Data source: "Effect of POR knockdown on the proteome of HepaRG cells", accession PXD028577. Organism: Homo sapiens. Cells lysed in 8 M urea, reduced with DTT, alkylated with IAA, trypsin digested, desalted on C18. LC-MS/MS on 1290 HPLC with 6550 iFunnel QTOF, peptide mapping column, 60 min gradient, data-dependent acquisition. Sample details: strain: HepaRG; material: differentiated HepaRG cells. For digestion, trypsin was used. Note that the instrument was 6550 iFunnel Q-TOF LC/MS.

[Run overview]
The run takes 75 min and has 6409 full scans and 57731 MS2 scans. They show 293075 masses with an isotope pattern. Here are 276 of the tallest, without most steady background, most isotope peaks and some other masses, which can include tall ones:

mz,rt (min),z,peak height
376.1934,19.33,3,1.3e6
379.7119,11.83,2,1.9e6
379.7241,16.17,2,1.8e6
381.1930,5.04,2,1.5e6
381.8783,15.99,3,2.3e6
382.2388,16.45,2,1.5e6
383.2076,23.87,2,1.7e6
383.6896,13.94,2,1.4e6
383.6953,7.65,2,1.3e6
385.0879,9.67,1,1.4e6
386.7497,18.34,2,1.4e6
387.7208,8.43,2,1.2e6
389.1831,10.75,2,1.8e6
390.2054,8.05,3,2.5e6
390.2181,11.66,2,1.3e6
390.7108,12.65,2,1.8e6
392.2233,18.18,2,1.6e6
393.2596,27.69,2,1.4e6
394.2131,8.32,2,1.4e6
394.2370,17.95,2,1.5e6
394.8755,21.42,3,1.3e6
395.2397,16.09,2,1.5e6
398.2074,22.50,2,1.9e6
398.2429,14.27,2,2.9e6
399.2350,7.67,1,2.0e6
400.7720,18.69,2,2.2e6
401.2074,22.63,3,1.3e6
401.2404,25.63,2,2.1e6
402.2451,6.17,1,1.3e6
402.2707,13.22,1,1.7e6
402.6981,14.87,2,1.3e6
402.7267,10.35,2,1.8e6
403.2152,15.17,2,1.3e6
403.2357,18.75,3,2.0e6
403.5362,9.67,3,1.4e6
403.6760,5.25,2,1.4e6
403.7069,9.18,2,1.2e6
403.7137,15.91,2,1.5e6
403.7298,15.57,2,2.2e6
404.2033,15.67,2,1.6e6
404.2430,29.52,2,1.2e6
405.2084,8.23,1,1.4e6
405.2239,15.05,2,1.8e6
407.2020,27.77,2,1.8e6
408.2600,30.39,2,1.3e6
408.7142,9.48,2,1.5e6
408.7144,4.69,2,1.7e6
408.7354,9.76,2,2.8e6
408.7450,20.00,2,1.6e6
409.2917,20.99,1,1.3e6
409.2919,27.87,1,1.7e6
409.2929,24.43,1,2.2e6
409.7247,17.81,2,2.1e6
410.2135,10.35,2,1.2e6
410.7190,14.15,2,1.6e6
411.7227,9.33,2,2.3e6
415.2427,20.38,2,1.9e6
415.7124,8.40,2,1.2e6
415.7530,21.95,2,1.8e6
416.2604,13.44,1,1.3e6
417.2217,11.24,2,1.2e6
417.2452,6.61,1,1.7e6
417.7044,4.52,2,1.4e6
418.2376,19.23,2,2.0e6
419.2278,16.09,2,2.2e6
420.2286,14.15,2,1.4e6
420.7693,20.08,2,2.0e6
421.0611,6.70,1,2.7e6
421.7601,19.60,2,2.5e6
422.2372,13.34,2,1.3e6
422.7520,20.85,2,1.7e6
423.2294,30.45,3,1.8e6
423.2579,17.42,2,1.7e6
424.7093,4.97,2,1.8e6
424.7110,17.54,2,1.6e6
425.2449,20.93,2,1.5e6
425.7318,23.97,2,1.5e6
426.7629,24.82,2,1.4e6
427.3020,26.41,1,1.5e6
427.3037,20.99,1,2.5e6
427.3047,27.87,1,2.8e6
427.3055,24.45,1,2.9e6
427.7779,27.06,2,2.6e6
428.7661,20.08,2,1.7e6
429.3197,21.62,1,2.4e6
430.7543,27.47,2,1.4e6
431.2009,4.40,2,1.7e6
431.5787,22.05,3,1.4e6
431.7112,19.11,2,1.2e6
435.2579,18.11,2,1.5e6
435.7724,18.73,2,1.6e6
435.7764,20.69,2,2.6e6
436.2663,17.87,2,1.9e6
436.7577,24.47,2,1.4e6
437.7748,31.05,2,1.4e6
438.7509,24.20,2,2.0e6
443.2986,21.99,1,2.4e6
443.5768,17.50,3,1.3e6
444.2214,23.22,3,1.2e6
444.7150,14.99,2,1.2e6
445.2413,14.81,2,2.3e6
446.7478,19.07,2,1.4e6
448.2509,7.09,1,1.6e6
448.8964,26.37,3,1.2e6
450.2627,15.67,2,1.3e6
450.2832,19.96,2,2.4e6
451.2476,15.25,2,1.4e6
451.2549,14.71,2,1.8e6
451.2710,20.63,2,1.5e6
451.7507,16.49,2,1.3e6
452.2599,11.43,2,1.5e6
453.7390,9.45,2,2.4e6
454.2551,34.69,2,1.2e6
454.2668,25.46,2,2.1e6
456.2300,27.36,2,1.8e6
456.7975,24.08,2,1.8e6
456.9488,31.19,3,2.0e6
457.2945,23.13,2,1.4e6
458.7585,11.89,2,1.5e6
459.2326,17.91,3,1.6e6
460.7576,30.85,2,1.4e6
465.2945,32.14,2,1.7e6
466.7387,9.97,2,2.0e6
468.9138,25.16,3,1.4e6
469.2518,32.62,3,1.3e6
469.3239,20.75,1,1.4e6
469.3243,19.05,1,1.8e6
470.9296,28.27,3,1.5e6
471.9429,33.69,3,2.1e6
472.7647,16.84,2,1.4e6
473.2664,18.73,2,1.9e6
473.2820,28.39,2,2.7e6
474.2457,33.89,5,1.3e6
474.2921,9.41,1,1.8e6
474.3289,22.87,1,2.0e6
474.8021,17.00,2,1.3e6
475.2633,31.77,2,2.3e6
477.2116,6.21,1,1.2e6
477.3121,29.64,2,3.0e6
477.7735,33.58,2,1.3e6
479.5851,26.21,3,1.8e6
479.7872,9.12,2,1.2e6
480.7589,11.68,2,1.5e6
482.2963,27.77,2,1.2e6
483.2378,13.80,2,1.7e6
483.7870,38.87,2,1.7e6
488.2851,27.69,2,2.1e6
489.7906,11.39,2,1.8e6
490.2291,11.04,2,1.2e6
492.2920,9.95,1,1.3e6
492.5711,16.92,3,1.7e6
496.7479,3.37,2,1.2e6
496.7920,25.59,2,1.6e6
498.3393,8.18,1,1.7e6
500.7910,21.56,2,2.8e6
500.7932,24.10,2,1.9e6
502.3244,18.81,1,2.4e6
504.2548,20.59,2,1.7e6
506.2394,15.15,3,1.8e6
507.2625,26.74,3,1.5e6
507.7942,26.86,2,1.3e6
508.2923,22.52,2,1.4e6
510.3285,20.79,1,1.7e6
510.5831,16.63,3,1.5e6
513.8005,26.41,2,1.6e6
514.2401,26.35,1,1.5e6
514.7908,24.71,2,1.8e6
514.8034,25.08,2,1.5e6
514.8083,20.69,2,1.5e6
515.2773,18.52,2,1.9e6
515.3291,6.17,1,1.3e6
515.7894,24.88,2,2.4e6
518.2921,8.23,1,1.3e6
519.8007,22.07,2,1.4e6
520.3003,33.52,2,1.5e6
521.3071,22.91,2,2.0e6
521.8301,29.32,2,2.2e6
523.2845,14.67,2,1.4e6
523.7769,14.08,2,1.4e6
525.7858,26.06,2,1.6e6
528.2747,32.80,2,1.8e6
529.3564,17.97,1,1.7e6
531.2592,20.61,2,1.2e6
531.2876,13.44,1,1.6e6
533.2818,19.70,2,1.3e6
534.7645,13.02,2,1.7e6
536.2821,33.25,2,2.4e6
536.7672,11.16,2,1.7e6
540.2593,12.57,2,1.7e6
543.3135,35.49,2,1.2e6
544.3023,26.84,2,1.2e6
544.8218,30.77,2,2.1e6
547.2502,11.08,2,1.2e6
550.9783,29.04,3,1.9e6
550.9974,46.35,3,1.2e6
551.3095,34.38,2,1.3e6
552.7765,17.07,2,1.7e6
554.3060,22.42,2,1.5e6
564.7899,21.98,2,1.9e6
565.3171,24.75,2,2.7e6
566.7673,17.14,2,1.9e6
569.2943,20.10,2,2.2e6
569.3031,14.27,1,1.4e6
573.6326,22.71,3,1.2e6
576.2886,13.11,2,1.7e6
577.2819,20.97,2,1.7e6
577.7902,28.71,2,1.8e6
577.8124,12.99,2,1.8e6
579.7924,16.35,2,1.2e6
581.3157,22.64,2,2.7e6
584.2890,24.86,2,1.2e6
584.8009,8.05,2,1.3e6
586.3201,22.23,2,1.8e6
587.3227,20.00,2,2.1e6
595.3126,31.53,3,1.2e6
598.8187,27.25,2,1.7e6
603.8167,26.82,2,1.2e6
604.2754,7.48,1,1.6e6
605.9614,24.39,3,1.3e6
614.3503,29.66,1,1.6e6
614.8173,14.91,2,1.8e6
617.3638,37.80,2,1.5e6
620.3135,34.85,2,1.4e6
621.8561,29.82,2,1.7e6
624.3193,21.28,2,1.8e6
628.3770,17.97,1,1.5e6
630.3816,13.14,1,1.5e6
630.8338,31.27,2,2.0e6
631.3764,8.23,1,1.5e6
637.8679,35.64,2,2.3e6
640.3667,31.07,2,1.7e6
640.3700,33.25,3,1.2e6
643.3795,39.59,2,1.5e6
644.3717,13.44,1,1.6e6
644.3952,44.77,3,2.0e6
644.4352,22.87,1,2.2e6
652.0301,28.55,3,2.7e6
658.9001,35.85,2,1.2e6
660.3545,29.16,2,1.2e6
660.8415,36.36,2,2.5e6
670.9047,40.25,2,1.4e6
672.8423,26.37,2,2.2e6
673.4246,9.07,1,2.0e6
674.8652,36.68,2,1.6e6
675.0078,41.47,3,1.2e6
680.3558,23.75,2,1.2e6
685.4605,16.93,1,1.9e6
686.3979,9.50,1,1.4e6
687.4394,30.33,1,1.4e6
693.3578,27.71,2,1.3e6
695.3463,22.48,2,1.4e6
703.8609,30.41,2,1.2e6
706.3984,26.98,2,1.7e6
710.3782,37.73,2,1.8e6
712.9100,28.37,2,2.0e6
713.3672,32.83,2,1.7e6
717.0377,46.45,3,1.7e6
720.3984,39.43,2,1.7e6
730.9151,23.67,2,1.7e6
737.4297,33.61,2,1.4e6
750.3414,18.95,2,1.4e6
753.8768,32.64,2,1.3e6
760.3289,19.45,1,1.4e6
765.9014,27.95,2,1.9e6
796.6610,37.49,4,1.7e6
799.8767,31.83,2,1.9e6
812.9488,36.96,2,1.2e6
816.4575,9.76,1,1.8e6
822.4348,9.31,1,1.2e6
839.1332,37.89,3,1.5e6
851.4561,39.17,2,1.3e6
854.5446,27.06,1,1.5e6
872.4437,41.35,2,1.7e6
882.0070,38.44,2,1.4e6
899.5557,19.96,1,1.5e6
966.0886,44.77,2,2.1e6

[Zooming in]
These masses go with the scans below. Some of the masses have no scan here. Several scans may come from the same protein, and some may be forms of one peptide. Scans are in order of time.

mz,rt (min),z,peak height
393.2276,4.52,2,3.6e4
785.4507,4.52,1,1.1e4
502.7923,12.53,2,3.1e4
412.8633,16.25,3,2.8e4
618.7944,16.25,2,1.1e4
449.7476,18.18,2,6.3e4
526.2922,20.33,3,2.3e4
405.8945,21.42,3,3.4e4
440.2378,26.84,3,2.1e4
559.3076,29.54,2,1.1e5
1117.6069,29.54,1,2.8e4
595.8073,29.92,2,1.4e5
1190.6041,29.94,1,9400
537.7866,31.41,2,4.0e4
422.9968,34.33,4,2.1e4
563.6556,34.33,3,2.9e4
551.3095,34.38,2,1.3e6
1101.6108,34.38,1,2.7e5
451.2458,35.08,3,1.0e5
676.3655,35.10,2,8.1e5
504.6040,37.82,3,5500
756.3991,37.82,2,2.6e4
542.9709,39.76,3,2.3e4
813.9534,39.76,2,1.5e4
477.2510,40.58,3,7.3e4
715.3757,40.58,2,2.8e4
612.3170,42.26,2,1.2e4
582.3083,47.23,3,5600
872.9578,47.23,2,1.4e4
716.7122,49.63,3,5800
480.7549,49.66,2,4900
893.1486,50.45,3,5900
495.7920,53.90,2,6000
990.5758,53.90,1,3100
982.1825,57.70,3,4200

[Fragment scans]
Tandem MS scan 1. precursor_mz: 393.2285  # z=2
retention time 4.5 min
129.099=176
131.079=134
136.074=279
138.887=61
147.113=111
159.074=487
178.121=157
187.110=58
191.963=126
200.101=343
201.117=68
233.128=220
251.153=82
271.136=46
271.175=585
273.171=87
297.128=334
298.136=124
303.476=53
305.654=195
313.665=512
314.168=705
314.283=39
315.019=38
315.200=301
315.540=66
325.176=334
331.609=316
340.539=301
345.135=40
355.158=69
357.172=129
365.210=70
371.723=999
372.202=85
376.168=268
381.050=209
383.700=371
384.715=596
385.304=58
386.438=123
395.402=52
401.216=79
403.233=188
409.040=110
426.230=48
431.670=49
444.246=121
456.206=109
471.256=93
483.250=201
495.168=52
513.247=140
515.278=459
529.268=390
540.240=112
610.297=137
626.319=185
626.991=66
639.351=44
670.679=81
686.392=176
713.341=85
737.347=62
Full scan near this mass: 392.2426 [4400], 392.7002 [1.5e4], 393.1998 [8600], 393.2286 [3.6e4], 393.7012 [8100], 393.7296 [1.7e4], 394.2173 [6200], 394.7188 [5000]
Fragment assignments: 384.715 -> prec-NH3++ | 271.175 -> b2+ | 515.278 -> y5+ | 315.200 -> y3+ | 686.392 -> y6+ | 444.246 -> y4+ | 147.113 -> y1+ | 471.256 -> b4+ | 426.230 -> y4-H2O+ | 639.351 -> b6+
Peptide: VK[+43.0058]AEPAK
Est. probability: 90%
Other possibilities: none
Protein: Phosphoglycerate kinase 1 (PGK1, P00558)

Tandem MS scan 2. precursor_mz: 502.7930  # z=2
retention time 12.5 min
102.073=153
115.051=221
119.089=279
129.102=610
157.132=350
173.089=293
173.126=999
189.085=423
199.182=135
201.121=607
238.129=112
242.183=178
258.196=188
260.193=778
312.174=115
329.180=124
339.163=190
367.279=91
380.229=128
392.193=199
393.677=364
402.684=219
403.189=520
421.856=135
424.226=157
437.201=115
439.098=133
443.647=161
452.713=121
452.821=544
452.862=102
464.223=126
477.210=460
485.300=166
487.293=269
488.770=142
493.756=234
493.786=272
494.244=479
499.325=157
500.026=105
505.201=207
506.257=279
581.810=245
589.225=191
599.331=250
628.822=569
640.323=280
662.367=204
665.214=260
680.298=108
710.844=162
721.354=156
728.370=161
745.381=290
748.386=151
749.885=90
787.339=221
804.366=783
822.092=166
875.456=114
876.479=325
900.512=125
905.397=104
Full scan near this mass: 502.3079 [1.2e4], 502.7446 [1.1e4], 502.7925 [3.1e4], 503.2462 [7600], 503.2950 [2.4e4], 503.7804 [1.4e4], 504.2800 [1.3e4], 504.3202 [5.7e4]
Fragment assignments: 260.193 -> y2+ | 129.102 -> y1-H2O+ | 876.479 -> y7+ | 745.381 -> b6+ | 506.257 -> y4+ | 493.786 -> prec-H2O++ | 242.183 -> y2-H2O+ | 728.370 -> b6-NH3+ | 499.325 -> b4+ | 748.386 -> y6+
Peptide: KKLEMDLK
Est. probability: 80%
Other possibilities: KKMEIDLK (prob. 5%)
The evidence is split between these peptides.
Protein: Myosin-9 (MYH9, P35579), if the peptide is right

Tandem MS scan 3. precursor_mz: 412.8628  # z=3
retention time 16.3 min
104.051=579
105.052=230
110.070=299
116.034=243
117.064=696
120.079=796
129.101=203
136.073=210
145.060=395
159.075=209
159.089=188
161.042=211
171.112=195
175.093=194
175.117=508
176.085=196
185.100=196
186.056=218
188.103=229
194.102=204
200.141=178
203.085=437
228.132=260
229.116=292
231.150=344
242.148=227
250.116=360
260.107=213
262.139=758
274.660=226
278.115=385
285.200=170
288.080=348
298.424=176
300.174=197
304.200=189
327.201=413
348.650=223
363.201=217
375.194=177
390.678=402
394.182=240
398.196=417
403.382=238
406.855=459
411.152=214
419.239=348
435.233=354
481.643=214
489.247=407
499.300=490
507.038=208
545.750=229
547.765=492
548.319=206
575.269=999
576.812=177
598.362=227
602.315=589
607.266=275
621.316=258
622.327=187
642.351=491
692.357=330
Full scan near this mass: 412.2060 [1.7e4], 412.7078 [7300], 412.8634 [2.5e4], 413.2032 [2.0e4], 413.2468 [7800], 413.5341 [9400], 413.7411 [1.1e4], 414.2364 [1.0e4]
Fragment assignments: 575.269 -> y10++ | 120.079 -> imm. F | 262.139 -> y2+ | 117.064 -> a2+ | 602.315 -> y5+ | 406.855 -> prec-H2O+++ | 489.247 -> y8++ | 145.060 -> b2+ | 288.080 -> internal-GDD | 129.101 -> y1-H2O+ | 375.194 -> y6++
Peptide: SGDDLFPKDDK
Est. probability: 99%
Other possibilities: none
Protein: Aldo-keto reductase family 1 member B10 (AKR1B10, O60218)

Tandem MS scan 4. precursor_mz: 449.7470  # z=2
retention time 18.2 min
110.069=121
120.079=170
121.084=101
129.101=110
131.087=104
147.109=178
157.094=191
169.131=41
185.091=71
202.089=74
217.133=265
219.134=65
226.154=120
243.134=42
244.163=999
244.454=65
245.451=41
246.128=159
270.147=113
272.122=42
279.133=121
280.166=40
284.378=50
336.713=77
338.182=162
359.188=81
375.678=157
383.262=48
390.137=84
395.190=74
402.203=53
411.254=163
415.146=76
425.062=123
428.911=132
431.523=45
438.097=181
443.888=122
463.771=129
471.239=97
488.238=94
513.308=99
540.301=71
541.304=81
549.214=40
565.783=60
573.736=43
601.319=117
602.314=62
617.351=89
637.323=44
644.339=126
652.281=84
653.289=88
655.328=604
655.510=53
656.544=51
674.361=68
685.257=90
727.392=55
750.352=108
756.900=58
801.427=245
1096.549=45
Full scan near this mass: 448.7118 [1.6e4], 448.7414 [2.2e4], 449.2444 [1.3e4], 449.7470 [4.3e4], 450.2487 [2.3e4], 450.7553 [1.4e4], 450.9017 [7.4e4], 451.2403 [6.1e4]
Fragment assignments: 244.163 -> y2+ | 655.328 -> b6+ | 801.427 -> y7+ | 157.094 -> a2+ | 147.109 -> y1+ | 411.254 -> b4+ | 226.154 -> y2-H2O+ | 601.319 -> y5+ | 129.101 -> y1-H2O+ | 471.239 -> internal-LLED | 488.238 -> y4+ | 359.188 -> y3+ | 540.301 -> b5+ | 185.091 -> b2+ | 383.262 -> a4+ | 637.323 -> b6-H2O+ | 280.166 -> b3-H2O+
Peptide: PSLLEDPK
Est. probability: 99%
Other possibilities: none
Protein: Aldo-keto reductase family 1 member B10 (AKR1B10, O60218) (or a close relative)

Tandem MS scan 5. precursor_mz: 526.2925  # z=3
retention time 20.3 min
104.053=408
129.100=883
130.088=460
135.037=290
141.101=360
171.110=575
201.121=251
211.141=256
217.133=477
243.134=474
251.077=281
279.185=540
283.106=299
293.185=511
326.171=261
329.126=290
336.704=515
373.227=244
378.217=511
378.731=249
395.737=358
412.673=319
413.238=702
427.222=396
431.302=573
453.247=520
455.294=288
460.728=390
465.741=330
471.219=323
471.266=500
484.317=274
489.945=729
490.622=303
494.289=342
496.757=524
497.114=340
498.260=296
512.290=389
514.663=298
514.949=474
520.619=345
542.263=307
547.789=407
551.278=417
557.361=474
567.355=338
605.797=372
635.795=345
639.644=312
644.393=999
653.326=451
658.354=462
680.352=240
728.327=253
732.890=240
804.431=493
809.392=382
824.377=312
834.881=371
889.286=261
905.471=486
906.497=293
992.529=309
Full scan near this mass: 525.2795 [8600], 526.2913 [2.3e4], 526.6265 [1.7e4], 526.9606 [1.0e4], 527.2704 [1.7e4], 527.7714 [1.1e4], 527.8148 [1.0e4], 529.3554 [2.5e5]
Fragment assignments: 644.393 -> y6+ | 279.185 -> y5++ | 496.757 -> y9++ | 453.247 -> y8++ | 336.704 -> b6++ | 293.185 -> b5++ | 378.217 -> b7-H2O++ | 804.431 -> y7+ | 905.471 -> y8+ | 557.361 -> y5+ | 130.088 -> y1-NH3+ | 520.619 -> prec-NH3+++ | 567.355 -> b5-H2O+ | 484.317 -> b4+
Peptide: IKELTSTC[+57.0215]SPIISK
Est. probability: 70%
Other possibilities: none
Protein: Heat shock 70 kDa protein 4 (HSPA4, P34932), if the peptide is right

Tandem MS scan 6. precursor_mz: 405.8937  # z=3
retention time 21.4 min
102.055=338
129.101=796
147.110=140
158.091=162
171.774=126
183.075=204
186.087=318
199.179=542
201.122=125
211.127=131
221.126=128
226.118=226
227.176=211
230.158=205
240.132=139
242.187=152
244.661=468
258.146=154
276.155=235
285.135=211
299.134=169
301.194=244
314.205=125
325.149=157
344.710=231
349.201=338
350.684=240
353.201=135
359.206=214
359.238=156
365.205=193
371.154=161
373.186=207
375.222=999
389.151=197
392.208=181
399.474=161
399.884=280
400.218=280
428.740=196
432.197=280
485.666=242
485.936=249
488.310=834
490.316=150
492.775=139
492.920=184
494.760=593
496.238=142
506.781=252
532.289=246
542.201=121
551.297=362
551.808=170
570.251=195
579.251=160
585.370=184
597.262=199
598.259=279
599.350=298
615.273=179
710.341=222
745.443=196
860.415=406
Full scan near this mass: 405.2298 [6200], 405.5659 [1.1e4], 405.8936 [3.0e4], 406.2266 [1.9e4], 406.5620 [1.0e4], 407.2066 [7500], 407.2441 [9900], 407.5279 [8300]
Fragment assignments: 375.222 -> y3+ | 488.310 -> y4+ | 129.101 -> y1-H2O+ | 244.661 -> y4++ | 102.055 -> imm. E | 186.087 -> b2+ | 399.884 -> prec-H2O+++ | 400.218 -> prec-NH3+++ | 506.781 -> y10-H2O++ | 301.194 -> y5++ | 276.155 -> y2+ | 344.710 -> y6++ | 710.341 -> b8-H2O+ | 597.262 -> b7-H2O+ | 745.443 -> y7+ | 428.740 -> y8-H2O++ | 615.273 -> b7+ | 158.091 -> a2+ | 325.149 -> b4-NH3+ | 258.146 -> y2-H2O+ | 147.110 -> y1+ | 314.205 -> internal-SLI
Peptide: NAGVEGSLIVEK
Est. probability: 90%
Other possibilities: none
Protein: 60 kDa heat shock protein, mitochondrial (HSPD1, P10809)

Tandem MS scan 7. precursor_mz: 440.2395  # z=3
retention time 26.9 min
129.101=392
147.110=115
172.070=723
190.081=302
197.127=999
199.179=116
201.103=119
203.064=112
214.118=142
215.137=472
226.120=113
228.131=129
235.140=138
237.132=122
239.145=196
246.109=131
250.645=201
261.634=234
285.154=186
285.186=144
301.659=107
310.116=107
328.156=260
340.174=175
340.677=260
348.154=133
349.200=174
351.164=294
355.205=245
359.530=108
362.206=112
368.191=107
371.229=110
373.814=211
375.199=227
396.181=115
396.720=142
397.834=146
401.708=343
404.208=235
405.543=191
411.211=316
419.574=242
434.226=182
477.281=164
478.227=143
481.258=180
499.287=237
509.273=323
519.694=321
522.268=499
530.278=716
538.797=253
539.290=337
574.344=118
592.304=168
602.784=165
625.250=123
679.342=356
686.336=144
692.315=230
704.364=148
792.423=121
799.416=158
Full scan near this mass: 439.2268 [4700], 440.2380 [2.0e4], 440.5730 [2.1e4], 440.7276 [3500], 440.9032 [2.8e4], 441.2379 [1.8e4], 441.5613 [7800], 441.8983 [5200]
Fragment assignments: 530.278 -> y10-NH3++ | 215.137 -> a2+ | 129.101 -> y1-H2O+ | 679.342 -> y6+ | 509.273 -> b5-H2O+ | 538.797 -> y10++ | 239.145 -> y4++ | 285.154 -> internal-IGN | 340.174 -> y6++ | 592.304 -> y5+ | 477.281 -> y4+ | 396.720 -> y7++ | 792.423 -> y7+ | 396.181 -> b4-H2O+ | 359.530 -> y10+++
Peptide: EIGNIISDAMKK
Est. probability: 90%
Other possibilities: none
Protein: 60 kDa heat shock protein, mitochondrial (HSPD1, P10809)

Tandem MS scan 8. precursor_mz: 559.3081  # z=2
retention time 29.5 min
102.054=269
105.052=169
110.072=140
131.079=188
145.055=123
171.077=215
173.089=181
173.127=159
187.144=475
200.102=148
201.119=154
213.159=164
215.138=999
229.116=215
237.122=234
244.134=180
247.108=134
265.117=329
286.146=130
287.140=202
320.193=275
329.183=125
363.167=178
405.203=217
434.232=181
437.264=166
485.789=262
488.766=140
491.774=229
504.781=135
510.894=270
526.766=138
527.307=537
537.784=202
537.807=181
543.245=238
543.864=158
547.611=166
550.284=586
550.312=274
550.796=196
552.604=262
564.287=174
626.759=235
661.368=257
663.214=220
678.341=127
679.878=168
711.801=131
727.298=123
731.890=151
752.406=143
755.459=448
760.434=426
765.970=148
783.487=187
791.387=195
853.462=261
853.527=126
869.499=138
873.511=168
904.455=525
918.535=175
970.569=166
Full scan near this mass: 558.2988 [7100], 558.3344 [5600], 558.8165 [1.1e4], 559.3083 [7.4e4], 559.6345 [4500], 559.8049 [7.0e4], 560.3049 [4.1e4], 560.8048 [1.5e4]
Fragment assignments: 527.307 -> prec-CH4SO++ | 760.434 -> y7+ | 550.312 -> prec-H2O++ | 485.789 -> y9++ | 661.368 -> y6+ | 550.796 -> prec-NH3++ | 434.232 -> y3+ | 873.511 -> y8+ | 437.264 -> y8++ | 970.569 -> y9+
Peptide: M[+15.9949]PIVGLGTWK
Est. probability: 90%
Other possibilities: none
Protein: Aldo-keto reductase family 1 member B10 (AKR1B10, O60218)

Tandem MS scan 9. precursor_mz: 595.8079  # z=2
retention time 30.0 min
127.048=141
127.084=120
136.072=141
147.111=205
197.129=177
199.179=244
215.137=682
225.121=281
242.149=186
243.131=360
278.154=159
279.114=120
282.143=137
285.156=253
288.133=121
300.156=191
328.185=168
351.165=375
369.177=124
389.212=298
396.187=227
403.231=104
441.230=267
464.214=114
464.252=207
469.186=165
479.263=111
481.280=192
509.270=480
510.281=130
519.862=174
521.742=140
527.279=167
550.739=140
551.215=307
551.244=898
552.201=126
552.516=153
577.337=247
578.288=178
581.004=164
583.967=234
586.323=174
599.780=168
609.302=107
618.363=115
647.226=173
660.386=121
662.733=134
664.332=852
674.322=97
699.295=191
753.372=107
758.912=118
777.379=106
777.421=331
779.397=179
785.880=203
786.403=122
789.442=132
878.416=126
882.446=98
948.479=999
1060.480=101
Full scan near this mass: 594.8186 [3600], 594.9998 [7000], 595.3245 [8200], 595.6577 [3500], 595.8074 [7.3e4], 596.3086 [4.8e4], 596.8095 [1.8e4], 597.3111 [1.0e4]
Compared with scan 7, the neutral mass is about 128.10 Da lighter. Moved by the same mass: that scan's y5+ to 464.214 (y4+ here), y6+ to 551.244 (y5+ here), y7+ to 664.332 (y6+ here).
Fragment assignments: 948.479 -> y9+ | 551.244 -> y5+ | 664.332 -> y6+ | 215.137 -> a2+ | 509.270 -> b5-H2O+ | 243.131 -> b2+ | 777.421 -> y7+ | 389.212 -> y7++ | 225.121 -> b2-H2O+ | 285.156 -> internal-IGN | 396.187 -> b4-H2O+ | 147.111 -> y1+ | 300.156 -> b3+ | 527.279 -> b5+ | 278.154 -> y2+ | 282.143 -> b3-H2O+ | 464.214 -> y4+
Peptide: EIGNIISDAMK
Est. probability: 99%
Other possibilities: none
Protein: 60 kDa heat shock protein, mitochondrial (HSPD1, P10809)

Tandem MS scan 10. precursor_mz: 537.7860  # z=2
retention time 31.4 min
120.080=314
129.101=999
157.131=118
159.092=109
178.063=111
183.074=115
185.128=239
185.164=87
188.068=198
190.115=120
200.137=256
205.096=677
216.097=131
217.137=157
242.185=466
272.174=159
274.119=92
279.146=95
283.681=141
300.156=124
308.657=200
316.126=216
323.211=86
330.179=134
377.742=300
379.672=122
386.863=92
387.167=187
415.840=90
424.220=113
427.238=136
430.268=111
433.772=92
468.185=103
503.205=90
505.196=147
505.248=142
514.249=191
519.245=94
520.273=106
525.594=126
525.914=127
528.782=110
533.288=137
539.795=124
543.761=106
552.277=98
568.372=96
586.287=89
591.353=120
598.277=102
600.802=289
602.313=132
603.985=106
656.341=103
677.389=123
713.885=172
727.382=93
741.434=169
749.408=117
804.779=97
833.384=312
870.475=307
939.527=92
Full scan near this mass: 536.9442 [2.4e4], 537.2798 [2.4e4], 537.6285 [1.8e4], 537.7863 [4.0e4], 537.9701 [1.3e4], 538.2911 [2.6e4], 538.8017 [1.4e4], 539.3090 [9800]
Fragment assignments: no ion series assigned
Peptide: unassigned

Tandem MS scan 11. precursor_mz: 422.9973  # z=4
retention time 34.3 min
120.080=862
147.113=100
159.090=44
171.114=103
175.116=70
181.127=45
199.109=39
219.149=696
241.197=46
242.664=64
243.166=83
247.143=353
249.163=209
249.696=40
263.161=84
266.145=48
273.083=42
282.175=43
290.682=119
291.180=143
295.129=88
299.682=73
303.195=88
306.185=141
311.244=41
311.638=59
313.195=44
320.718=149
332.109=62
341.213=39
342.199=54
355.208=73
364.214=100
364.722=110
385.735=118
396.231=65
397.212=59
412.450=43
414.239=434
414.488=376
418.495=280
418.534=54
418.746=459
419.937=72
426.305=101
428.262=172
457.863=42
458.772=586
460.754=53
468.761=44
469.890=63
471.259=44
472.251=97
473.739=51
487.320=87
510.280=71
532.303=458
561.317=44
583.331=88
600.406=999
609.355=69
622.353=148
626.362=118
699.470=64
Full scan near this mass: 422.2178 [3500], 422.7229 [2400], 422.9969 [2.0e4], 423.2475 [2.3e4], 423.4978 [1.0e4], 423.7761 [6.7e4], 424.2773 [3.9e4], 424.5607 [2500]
Fragment assignments: 120.080 -> imm. F | 458.772 -> y7++ | 418.746 -> prec-NH3++++ | 532.303 -> y8++ | 418.495 -> prec-H2O++++ | 428.262 -> b3+ | 320.718 -> y5++ | 622.353 -> y10-H2O++ | 306.185 -> y7+++ | 626.362 -> b5+ | 263.161 -> b4++ | 355.208 -> y8+++ | 175.116 -> y1+ | 242.664 -> y4++ | 460.754 -> b7++ | 159.090 -> imm. W
Peptide: KLWPTFFERPLVR
Est. probability: 95%
Other possibilities: none
Protein: Aldo-keto reductase family 1 member B10 (AKR1B10, O60218)

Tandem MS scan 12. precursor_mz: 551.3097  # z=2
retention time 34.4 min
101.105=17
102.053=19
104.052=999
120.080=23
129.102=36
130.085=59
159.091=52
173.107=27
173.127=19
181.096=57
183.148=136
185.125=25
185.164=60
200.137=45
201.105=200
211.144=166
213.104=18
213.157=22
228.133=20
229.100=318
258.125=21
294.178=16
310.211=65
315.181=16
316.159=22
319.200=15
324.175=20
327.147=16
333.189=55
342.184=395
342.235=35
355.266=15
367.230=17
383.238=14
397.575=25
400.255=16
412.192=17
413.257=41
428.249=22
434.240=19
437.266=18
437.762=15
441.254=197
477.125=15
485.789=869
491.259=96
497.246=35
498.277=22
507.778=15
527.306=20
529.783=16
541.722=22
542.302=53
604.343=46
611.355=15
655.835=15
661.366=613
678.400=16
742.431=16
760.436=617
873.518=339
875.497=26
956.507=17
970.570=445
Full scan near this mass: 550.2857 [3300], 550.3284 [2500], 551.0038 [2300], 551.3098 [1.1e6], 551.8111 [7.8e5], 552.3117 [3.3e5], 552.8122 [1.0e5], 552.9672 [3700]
Against scan 8, this peptide measures about 16.00 Da lighter. Recurring here: scan 8's y3+, y6+, y7+, y8+, y8++, y9+ and y9++.
Fragment assignments: 104.052 -> imm. M | 485.789 -> y9++ | 760.436 -> y7+ | 661.366 -> y6+ | 970.570 -> y9+ | 342.184 -> b3+ | 873.518 -> y8+ | 229.100 -> b2+ | 201.105 -> a2+ | 441.254 -> b4+ | 211.144 -> internal-PI | 183.148 -> internal-PI-CO | 491.259 -> y4+ | 310.211 -> internal-PIV | 130.085 -> y1-NH3+ | 333.189 -> y2+ | 542.302 -> prec-H2O++ | 159.091 -> imm. W | 604.343 -> y5+ | 413.257 -> a4+ | 129.102 -> y1-H2O+ | 498.277 -> b5+ | 228.133 -> internal-GLG | 324.175 -> b3-H2O+ | 434.240 -> y3+ | 437.266 -> y8++ | 315.181 -> y2-H2O+ | 742.431 -> y7-H2O+ | 611.355 -> b6+
Peptide: MPIVGLGTWK
Est. probability: 99%
Other possibilities: none
Protein: Aldo-keto reductase family 1 member B10 (AKR1B10, O60218)

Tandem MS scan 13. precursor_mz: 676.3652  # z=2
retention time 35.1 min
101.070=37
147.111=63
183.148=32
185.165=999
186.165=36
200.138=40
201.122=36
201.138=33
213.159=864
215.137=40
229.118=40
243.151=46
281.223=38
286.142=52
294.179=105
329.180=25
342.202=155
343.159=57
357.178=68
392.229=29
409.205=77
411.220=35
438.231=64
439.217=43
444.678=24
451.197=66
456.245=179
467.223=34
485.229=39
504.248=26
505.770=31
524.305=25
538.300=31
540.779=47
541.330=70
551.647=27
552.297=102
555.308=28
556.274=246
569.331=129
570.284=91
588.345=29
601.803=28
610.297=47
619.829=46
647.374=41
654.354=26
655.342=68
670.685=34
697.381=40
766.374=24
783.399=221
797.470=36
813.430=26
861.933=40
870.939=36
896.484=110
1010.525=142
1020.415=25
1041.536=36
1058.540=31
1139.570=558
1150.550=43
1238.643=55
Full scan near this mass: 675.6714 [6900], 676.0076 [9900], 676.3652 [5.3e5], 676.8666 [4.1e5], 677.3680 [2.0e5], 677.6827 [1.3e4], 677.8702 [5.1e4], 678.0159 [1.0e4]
Fragment assignments: 185.165 -> a2+ | 213.159 -> b2+ | 1139.570 -> y9+ | 556.274 -> y4+ | 783.399 -> y6+ | 456.245 -> b4+ | 342.202 -> b3+ | 1010.525 -> y8+ | 569.331 -> b5+ | 896.484 -> y7+ | 294.179 -> y2+ | 552.297 -> b5-NH3+ | 570.284 -> y9++ | 409.205 -> y3+ | 541.330 -> a5+ | 357.178 -> internal-ENI | 655.342 -> y5+ | 438.231 -> b4-H2O+ | 147.111 -> y1+ | 343.159 -> internal-VEN | 1238.643 -> y10+ | 619.829 -> y10++ | 439.217 -> b4-NH3+ | 697.381 -> b6+ | 229.118 -> internal-VE | 101.070 -> imm. Q | 1041.536 -> b9-NH3+ | 201.122 -> internal-VE-CO | 505.770 -> y8++ | 1058.540 -> b9+ | 766.374 -> y6-NH3+
Peptide: IVENIQVFDFK
Est. probability: 99%
Other possibilities: none
Protein: Aldo-keto reductase family 1 member B10 (AKR1B10, O60218) (or a close relative)

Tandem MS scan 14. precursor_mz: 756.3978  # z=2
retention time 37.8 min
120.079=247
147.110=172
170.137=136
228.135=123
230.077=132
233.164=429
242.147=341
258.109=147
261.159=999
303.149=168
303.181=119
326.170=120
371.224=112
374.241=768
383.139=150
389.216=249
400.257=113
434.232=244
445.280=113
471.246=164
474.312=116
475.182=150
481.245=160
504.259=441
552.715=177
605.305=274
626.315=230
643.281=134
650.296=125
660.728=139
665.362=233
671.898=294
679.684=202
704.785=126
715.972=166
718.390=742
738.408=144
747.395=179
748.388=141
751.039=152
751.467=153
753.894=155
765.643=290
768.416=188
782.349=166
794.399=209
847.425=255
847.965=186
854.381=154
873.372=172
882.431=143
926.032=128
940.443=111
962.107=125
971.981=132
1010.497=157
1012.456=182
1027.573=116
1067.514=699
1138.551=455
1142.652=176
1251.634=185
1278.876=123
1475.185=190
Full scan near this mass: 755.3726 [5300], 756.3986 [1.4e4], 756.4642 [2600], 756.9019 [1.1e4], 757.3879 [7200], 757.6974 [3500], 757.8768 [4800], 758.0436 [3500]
Fragment assignments: 261.159 -> b2+ | 374.241 -> b3+ | 718.390 -> y6+ | 1067.514 -> y9+ | 1138.551 -> y10+ | 504.259 -> y4+ | 233.164 -> a2+ | 242.147 -> internal-LAG | 605.305 -> y5+ | 847.425 -> y7+ | 389.216 -> internal-FLAG | 120.079 -> imm. F | 665.362 -> b6+ | 626.315 -> y11++ | 794.399 -> b7+ | 1251.634 -> y11+ | 747.395 -> prec-H2O++ | 1010.497 -> y8+ | 445.280 -> b4+
Peptide: LFLAGYELTPTMR
Est. probability: 99%
Other possibilities: none
Protein: Vacuolar protein sorting-associated protein 26B (VPS26B, Q4G0F5)

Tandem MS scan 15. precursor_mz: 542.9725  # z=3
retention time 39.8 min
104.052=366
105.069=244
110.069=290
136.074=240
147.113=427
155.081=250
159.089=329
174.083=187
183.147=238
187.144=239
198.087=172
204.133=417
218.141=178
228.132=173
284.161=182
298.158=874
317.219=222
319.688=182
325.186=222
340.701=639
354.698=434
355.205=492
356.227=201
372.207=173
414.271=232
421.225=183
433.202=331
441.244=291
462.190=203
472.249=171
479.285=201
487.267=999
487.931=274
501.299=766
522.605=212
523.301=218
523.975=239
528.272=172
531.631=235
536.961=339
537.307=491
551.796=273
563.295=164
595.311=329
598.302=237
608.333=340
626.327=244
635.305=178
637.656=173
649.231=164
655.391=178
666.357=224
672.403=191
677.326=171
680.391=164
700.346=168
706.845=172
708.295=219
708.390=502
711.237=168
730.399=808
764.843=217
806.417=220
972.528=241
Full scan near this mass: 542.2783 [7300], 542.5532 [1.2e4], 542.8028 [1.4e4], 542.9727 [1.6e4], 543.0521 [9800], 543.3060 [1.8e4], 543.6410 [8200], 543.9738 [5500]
Fragment assignments: 501.299 -> y5+ | 537.307 -> prec-NH3+++ | 147.113 -> y1+ | 204.133 -> y2+ | 104.052 -> imm. M | 536.961 -> prec-H2O+++ | 159.089 -> imm. W | 441.244 -> b4+ | 414.271 -> y4+ | 317.219 -> y3+ | 672.403 -> y6+ | 421.225 -> y7-NH3++ | 228.132 -> internal-GLG
Peptide: MPIVGLGTWK[+43.0058]SPLGK
Est. probability: 85%
Other possibilities: none
Protein: Aldo-keto reductase family 1 member B10 (AKR1B10, O60218)

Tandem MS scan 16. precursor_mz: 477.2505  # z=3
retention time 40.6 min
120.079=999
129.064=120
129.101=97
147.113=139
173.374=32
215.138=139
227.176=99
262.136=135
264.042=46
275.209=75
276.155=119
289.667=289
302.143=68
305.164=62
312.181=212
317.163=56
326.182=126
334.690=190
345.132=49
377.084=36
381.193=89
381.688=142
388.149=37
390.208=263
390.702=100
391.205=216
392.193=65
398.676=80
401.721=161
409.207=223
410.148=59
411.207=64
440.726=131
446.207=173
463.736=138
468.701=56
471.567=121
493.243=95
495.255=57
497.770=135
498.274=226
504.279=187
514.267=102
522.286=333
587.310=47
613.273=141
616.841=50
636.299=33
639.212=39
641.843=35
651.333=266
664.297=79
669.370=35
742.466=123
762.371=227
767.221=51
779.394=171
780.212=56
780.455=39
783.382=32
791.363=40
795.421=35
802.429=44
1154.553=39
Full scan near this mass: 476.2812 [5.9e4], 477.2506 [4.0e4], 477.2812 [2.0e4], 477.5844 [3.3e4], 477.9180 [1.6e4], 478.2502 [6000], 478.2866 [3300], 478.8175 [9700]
Fragment assignments: 120.079 -> imm. F | 522.286 -> y4+ | 651.333 -> y5+ | 390.208 -> b6++ | 762.371 -> b6-NH3+ | 409.207 -> y3+ | 391.205 -> b3+ | 504.279 -> b4+ | 446.207 -> b7-NH3++ | 779.394 -> b6+ | 381.688 -> b6-NH3++ | 147.113 -> y1+ | 463.736 -> y7++ | 262.136 -> y2+ | 326.182 -> b5++ | 471.567 -> prec-NH3+++ | 129.101 -> y1-H2O+ | 381.193 -> y6-H2O++ | 317.163 -> y5-H2O++ | 1154.553 -> y9+ | 641.843 -> y10++
Peptide: FKDIFQEIFDK
Est. probability: 99%
Other possibilities: none
Protein: Isocitrate dehydrogenase [NADP], mitochondrial (IDH2, P48735)

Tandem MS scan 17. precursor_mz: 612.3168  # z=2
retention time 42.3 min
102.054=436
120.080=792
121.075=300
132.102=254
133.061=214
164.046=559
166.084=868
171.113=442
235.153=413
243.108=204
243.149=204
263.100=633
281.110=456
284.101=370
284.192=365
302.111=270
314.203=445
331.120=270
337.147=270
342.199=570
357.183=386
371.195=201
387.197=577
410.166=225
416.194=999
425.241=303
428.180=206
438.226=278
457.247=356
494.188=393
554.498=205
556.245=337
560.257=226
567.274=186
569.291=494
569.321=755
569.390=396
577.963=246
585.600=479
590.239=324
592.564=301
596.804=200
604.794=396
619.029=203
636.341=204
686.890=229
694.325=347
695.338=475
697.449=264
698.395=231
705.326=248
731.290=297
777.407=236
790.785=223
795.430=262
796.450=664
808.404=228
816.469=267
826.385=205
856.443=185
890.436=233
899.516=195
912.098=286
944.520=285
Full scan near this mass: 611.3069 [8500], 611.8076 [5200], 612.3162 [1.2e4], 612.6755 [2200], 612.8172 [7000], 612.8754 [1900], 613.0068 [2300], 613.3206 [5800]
Against scan 13, the neutral mass is about 128.10 Da lighter. The peaks in common include that scan's b3+ and b5+. Moved by the same mass: scan 13's y2+ to 166.084 (y1+ here), y3+ to 281.110 (y2+ here), y4+ to 428.180 (y3+ here).
Fragment assignments: 166.084 -> y1+ | 120.080 -> imm. F | 569.321 -> b5+ | 796.450 -> b7+ | 263.100 -> y2-H2O+ | 342.199 -> b3+ | 281.110 -> y2+ | 314.203 -> a3+ | 102.054 -> imm. E | 438.226 -> b4-H2O+ | 410.166 -> y3-H2O+ | 428.180 -> y3+
Peptide: IVENIQVFDF
Est. probability: 99%
Other possibilities: none
Protein: Aldo-keto reductase family 1 member B10 (AKR1B10, O60218) (or a close relative)

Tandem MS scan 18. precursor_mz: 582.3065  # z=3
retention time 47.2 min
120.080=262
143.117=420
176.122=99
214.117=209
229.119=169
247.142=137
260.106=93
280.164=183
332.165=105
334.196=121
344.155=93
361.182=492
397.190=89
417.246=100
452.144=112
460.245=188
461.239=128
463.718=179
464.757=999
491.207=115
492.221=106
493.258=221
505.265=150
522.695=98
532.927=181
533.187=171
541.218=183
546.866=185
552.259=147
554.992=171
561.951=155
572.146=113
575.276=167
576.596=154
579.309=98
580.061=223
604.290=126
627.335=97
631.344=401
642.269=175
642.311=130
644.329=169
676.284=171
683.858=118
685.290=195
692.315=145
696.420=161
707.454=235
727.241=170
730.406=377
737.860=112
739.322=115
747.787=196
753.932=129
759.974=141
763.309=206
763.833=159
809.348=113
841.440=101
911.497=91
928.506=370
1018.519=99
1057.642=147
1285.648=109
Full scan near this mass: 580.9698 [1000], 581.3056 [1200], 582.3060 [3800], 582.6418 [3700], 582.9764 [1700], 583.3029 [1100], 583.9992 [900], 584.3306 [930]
Fragment assignments: 464.757 -> y8++ | 361.182 -> b3+ | 631.344 -> y5+ | 730.406 -> y6+ | 928.506 -> y8+ | 120.080 -> imm. F | 214.117 -> b2+ | 460.245 -> b4+ | 575.276 -> b5+ | 461.239 -> internal-VFVD | 683.858 -> y12-H2O++ | 1285.648 -> y11+ | 911.497 -> y8-NH3+
Peptide: [+43.0058]-AVFVDLEPTVIDEVR
Est. probability: 90%
Other possibilities: none
Protein: Tubulin alpha-1B chain (TUBA1B, P68363) (or a close relative)

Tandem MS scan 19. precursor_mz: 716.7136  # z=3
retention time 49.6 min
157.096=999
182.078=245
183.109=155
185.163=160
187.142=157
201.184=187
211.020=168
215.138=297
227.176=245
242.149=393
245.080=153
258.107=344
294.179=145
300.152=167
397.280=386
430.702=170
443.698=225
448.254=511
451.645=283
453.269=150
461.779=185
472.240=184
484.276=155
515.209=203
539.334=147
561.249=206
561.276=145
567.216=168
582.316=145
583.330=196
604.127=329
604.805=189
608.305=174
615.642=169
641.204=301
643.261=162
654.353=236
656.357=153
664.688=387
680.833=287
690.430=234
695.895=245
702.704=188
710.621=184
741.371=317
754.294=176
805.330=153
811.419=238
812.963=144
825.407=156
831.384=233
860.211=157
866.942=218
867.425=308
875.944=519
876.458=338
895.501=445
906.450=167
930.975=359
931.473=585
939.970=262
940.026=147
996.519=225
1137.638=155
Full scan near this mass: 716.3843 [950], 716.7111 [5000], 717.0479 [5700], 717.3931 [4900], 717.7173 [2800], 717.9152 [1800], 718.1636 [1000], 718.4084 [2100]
Fragment assignments: 157.096 -> b1+ | 931.473 -> y17-NH3++ | 875.944 -> y16++ | 448.254 -> y9++ | 895.501 -> y9+ | 242.149 -> internal-GAL | 930.975 -> y17-H2O++ | 258.107 -> internal-AAD | 867.425 -> y16-NH3++ | 939.970 -> y17++ | 811.419 -> y15++ | 654.353 -> y6+ | 996.519 -> y18++ | 866.942 -> y16-H2O++ | 515.209 -> internal-QEQE | 583.330 -> y5+ | 300.152 -> internal-ADL
Peptide: [+43.0058]-LIQEQEQELVGALAADLHK
Est. probability: 40%
Other possibilities: none
Protein: Aldehyde dehydrogenase, dimeric NADP-preferring (ALDH3A1, P30838), if the peptide is right

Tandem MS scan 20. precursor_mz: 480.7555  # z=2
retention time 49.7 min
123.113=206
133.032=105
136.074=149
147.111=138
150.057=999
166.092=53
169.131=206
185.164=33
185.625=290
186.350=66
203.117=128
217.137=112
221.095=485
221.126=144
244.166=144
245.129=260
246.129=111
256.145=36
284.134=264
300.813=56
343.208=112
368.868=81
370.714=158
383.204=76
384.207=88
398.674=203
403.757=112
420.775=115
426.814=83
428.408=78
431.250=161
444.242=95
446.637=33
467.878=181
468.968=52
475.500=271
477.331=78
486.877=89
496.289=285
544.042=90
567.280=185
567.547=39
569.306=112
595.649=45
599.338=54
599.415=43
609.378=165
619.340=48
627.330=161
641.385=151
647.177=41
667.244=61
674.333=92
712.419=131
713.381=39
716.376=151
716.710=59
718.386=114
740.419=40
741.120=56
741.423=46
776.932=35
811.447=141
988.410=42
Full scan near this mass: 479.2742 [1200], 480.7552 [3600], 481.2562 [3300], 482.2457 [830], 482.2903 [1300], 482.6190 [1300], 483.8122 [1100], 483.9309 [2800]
Fragment assignments: 150.057 -> y1+ | 221.095 -> y2+ | 496.289 -> internal-PWVL | 245.129 -> b2+ | 627.330 -> b5+ | 716.376 -> y6+ | 811.447 -> b7+ | 712.419 -> a6+ | 217.137 -> a2+ | 383.204 -> internal-PWV | 599.338 -> a5+ | 740.419 -> b6+
Peptide: LMPWVLAM
Est. probability: 95%
Other possibilities: none
Protein: Glutathione S-transferase theta-1 (GSTT1, P30711)

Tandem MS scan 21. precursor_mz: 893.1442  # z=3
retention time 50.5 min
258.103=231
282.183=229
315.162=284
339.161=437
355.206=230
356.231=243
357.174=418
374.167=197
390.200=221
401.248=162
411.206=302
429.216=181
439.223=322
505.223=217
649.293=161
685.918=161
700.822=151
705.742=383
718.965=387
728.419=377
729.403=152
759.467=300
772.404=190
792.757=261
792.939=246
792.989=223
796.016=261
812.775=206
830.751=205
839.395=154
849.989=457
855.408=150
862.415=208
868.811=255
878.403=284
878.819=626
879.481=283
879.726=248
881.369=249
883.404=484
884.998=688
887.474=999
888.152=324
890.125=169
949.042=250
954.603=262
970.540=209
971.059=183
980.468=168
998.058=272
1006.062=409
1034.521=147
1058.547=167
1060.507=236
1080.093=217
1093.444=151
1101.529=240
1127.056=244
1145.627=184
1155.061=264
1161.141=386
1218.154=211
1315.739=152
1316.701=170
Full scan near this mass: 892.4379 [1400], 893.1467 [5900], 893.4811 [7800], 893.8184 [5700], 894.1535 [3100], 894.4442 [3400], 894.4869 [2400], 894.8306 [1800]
Fragment assignments: 887.474 -> prec-NH3+++ | 884.998 -> y17++ | 339.161 -> b3-H2O+ | 357.174 -> b3+ | 1006.062 -> y19++ | 1161.141 -> y21++ | 728.419 -> y14++ | 315.162 -> y4-NH3+ | 792.939 -> y15++ | 356.231 -> internal-K[+43.0058]AL | 1218.154 -> y22++ | 970.540 -> y18++ | 980.468 -> b8+ | 649.293 -> b5-H2O+
Peptide: ELNYFAK[+43.0058]ALESPERPFLAILGGAK
Est. probability: 40%
Other possibilities: none
Protein: Phosphoglycerate kinase 1 (PGK1, P00558), if the peptide is right

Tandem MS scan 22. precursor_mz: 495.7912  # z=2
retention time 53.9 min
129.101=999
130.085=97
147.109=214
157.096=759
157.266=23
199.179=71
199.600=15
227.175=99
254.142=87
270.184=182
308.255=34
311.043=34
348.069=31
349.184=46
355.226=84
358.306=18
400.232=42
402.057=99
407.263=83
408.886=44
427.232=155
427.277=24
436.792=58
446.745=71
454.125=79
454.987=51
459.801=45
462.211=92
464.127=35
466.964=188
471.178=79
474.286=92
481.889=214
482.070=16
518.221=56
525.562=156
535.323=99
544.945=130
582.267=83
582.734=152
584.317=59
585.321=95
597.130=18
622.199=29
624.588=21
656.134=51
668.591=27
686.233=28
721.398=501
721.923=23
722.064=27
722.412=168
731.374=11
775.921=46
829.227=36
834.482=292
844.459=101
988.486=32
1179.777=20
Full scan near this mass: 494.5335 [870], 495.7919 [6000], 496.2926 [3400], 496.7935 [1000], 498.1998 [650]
Fragment assignments: 129.101 -> a1+ | 157.096 -> b1+ | 721.398 -> y5+ | 834.482 -> y6+ | 270.184 -> b2+ | 844.459 -> b6+ | 535.323 -> y4+ | 130.085 -> y1-NH3+ | 462.211 -> internal-WQF | 407.263 -> y3+ | 584.317 -> b4+ | 731.374 -> b5+
Peptide: [+43.0058]-IIWQFIK
Est. probability: 90%
Other possibilities: none
Protein: Isocitrate dehydrogenase [NADP], mitochondrial (IDH2, P48735)

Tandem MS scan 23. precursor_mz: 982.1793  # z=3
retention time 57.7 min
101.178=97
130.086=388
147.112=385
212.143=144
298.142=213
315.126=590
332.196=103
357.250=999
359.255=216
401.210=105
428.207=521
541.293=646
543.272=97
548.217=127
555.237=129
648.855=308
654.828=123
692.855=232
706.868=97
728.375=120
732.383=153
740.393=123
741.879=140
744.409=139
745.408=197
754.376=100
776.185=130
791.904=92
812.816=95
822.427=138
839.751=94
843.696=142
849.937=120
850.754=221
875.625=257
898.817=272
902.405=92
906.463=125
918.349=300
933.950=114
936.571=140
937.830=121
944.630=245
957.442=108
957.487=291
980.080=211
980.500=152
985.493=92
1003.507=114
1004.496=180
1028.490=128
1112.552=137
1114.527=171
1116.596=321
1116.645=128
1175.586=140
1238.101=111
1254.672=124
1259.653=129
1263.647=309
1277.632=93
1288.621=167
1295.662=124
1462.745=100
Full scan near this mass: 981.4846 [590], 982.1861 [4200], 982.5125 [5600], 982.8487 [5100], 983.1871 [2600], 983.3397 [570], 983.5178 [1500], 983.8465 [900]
Fragment assignments: 357.250 -> y3+ | 541.293 -> b5+ | 315.126 -> b3+ | 428.207 -> b4+ | 130.086 -> y1-NH3+ | 147.112 -> y1+ | 1116.596 -> y9+ | 1263.647 -> y10+ | 744.409 -> y6+ | 1112.552 -> b11+ | 1295.662 -> b13-NH3+ | 1003.507 -> y8+ | 332.196 -> internal-AFL | 1462.745 -> y12+
Peptide: GEQILLSDNAASLAVQAFLQMC[+57.0215]NLPIK
Est. probability: 90%
Other possibilities: none
Protein: Metaxin-2 (MTX2, O75431)

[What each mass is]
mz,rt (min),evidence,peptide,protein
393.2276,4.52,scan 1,VK[+43.0058]AEPAK,PGK1
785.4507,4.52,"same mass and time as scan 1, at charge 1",VK[+43.0058]AEPAK,PGK1
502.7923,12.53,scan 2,KKLEMDLK (uncertain),"MYH9, if the peptide is right"
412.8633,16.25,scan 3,SGDDLFPKDDK,AKR1B10
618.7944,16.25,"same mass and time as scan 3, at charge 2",SGDDLFPKDDK,AKR1B10
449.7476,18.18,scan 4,PSLLEDPK,AKR1B10 (or a close relative)
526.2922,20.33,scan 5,IKELTSTC[+57.0215]SPIISK (uncertain),"HSPA4, if the peptide is right"
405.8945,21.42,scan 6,NAGVEGSLIVEK,HSPD1
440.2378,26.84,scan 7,EIGNIISDAMKK,HSPD1
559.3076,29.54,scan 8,M[+15.9949]PIVGLGTWK,AKR1B10
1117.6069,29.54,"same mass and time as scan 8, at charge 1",M[+15.9949]PIVGLGTWK,AKR1B10
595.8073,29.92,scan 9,EIGNIISDAMK,HSPD1
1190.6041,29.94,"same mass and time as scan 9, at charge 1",EIGNIISDAMK,HSPD1
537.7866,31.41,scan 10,unlabelled,-
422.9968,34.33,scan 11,KLWPTFFERPLVR,AKR1B10
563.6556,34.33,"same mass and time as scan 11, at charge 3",KLWPTFFERPLVR,AKR1B10
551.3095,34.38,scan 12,MPIVGLGTWK,AKR1B10
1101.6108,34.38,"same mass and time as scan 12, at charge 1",MPIVGLGTWK,AKR1B10
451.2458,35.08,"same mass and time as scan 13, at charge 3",IVENIQVFDFK,AKR1B10 (or a close relative)
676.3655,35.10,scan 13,IVENIQVFDFK,AKR1B10 (or a close relative)
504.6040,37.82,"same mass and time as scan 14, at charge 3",LFLAGYELTPTMR,VPS26B
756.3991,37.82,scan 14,LFLAGYELTPTMR,VPS26B
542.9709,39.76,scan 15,MPIVGLGTWK[+43.0058]SPLGK,AKR1B10
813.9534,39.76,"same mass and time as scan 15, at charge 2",MPIVGLGTWK[+43.0058]SPLGK,AKR1B10
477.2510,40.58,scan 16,FKDIFQEIFDK,IDH2
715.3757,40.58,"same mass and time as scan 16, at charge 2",FKDIFQEIFDK,IDH2
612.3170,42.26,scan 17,IVENIQVFDF,AKR1B10 (or a close relative)
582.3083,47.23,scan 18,[+43.0058]-AVFVDLEPTVIDEVR,TUBA1B (or a close relative)
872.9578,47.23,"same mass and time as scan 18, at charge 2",[+43.0058]-AVFVDLEPTVIDEVR,TUBA1B (or a close relative)
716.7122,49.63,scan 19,[+43.0058]-LIQEQEQELVGALAADLHK (only a guess),"ALDH3A1, if the peptide is right"
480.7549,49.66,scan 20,LMPWVLAM,GSTT1
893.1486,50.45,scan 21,ELNYFAK[+43.0058]ALESPERPFLAILGGAK (only a guess),"PGK1, if the peptide is right"
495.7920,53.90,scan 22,[+43.0058]-IIWQFIK,IDH2
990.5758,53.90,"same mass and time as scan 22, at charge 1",[+43.0058]-IIWQFIK,IDH2
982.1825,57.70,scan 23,GEQILLSDNAASLAVQAFLQMC[+57.0215]NLPIK,MTX2

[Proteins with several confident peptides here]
- Scans 3, 4, 8, 11, 12, 13, 15 and 17: 7 peptides of Aldo-keto reductase family 1 member B10 (AKR1B10, O60218). These scans cover residues 13-27, 78-90, 118-128, 226-233 and 270-280 of its 316 residues. 3 of the peptides could also come from a close relative.
- Scans 6, 7 and 9: 3 peptides of 60 kDa heat shock protein, mitochondrial (HSPD1, P10809). These scans cover residues 181-192 and 482-493 of its 573 residues.
- Scans 16 and 22: 2 peptides of Isocitrate dehydrogenase [NADP], mitochondrial (IDH2, P48735). These scans cover residues 61-67 and 262-272 of its 452 residues.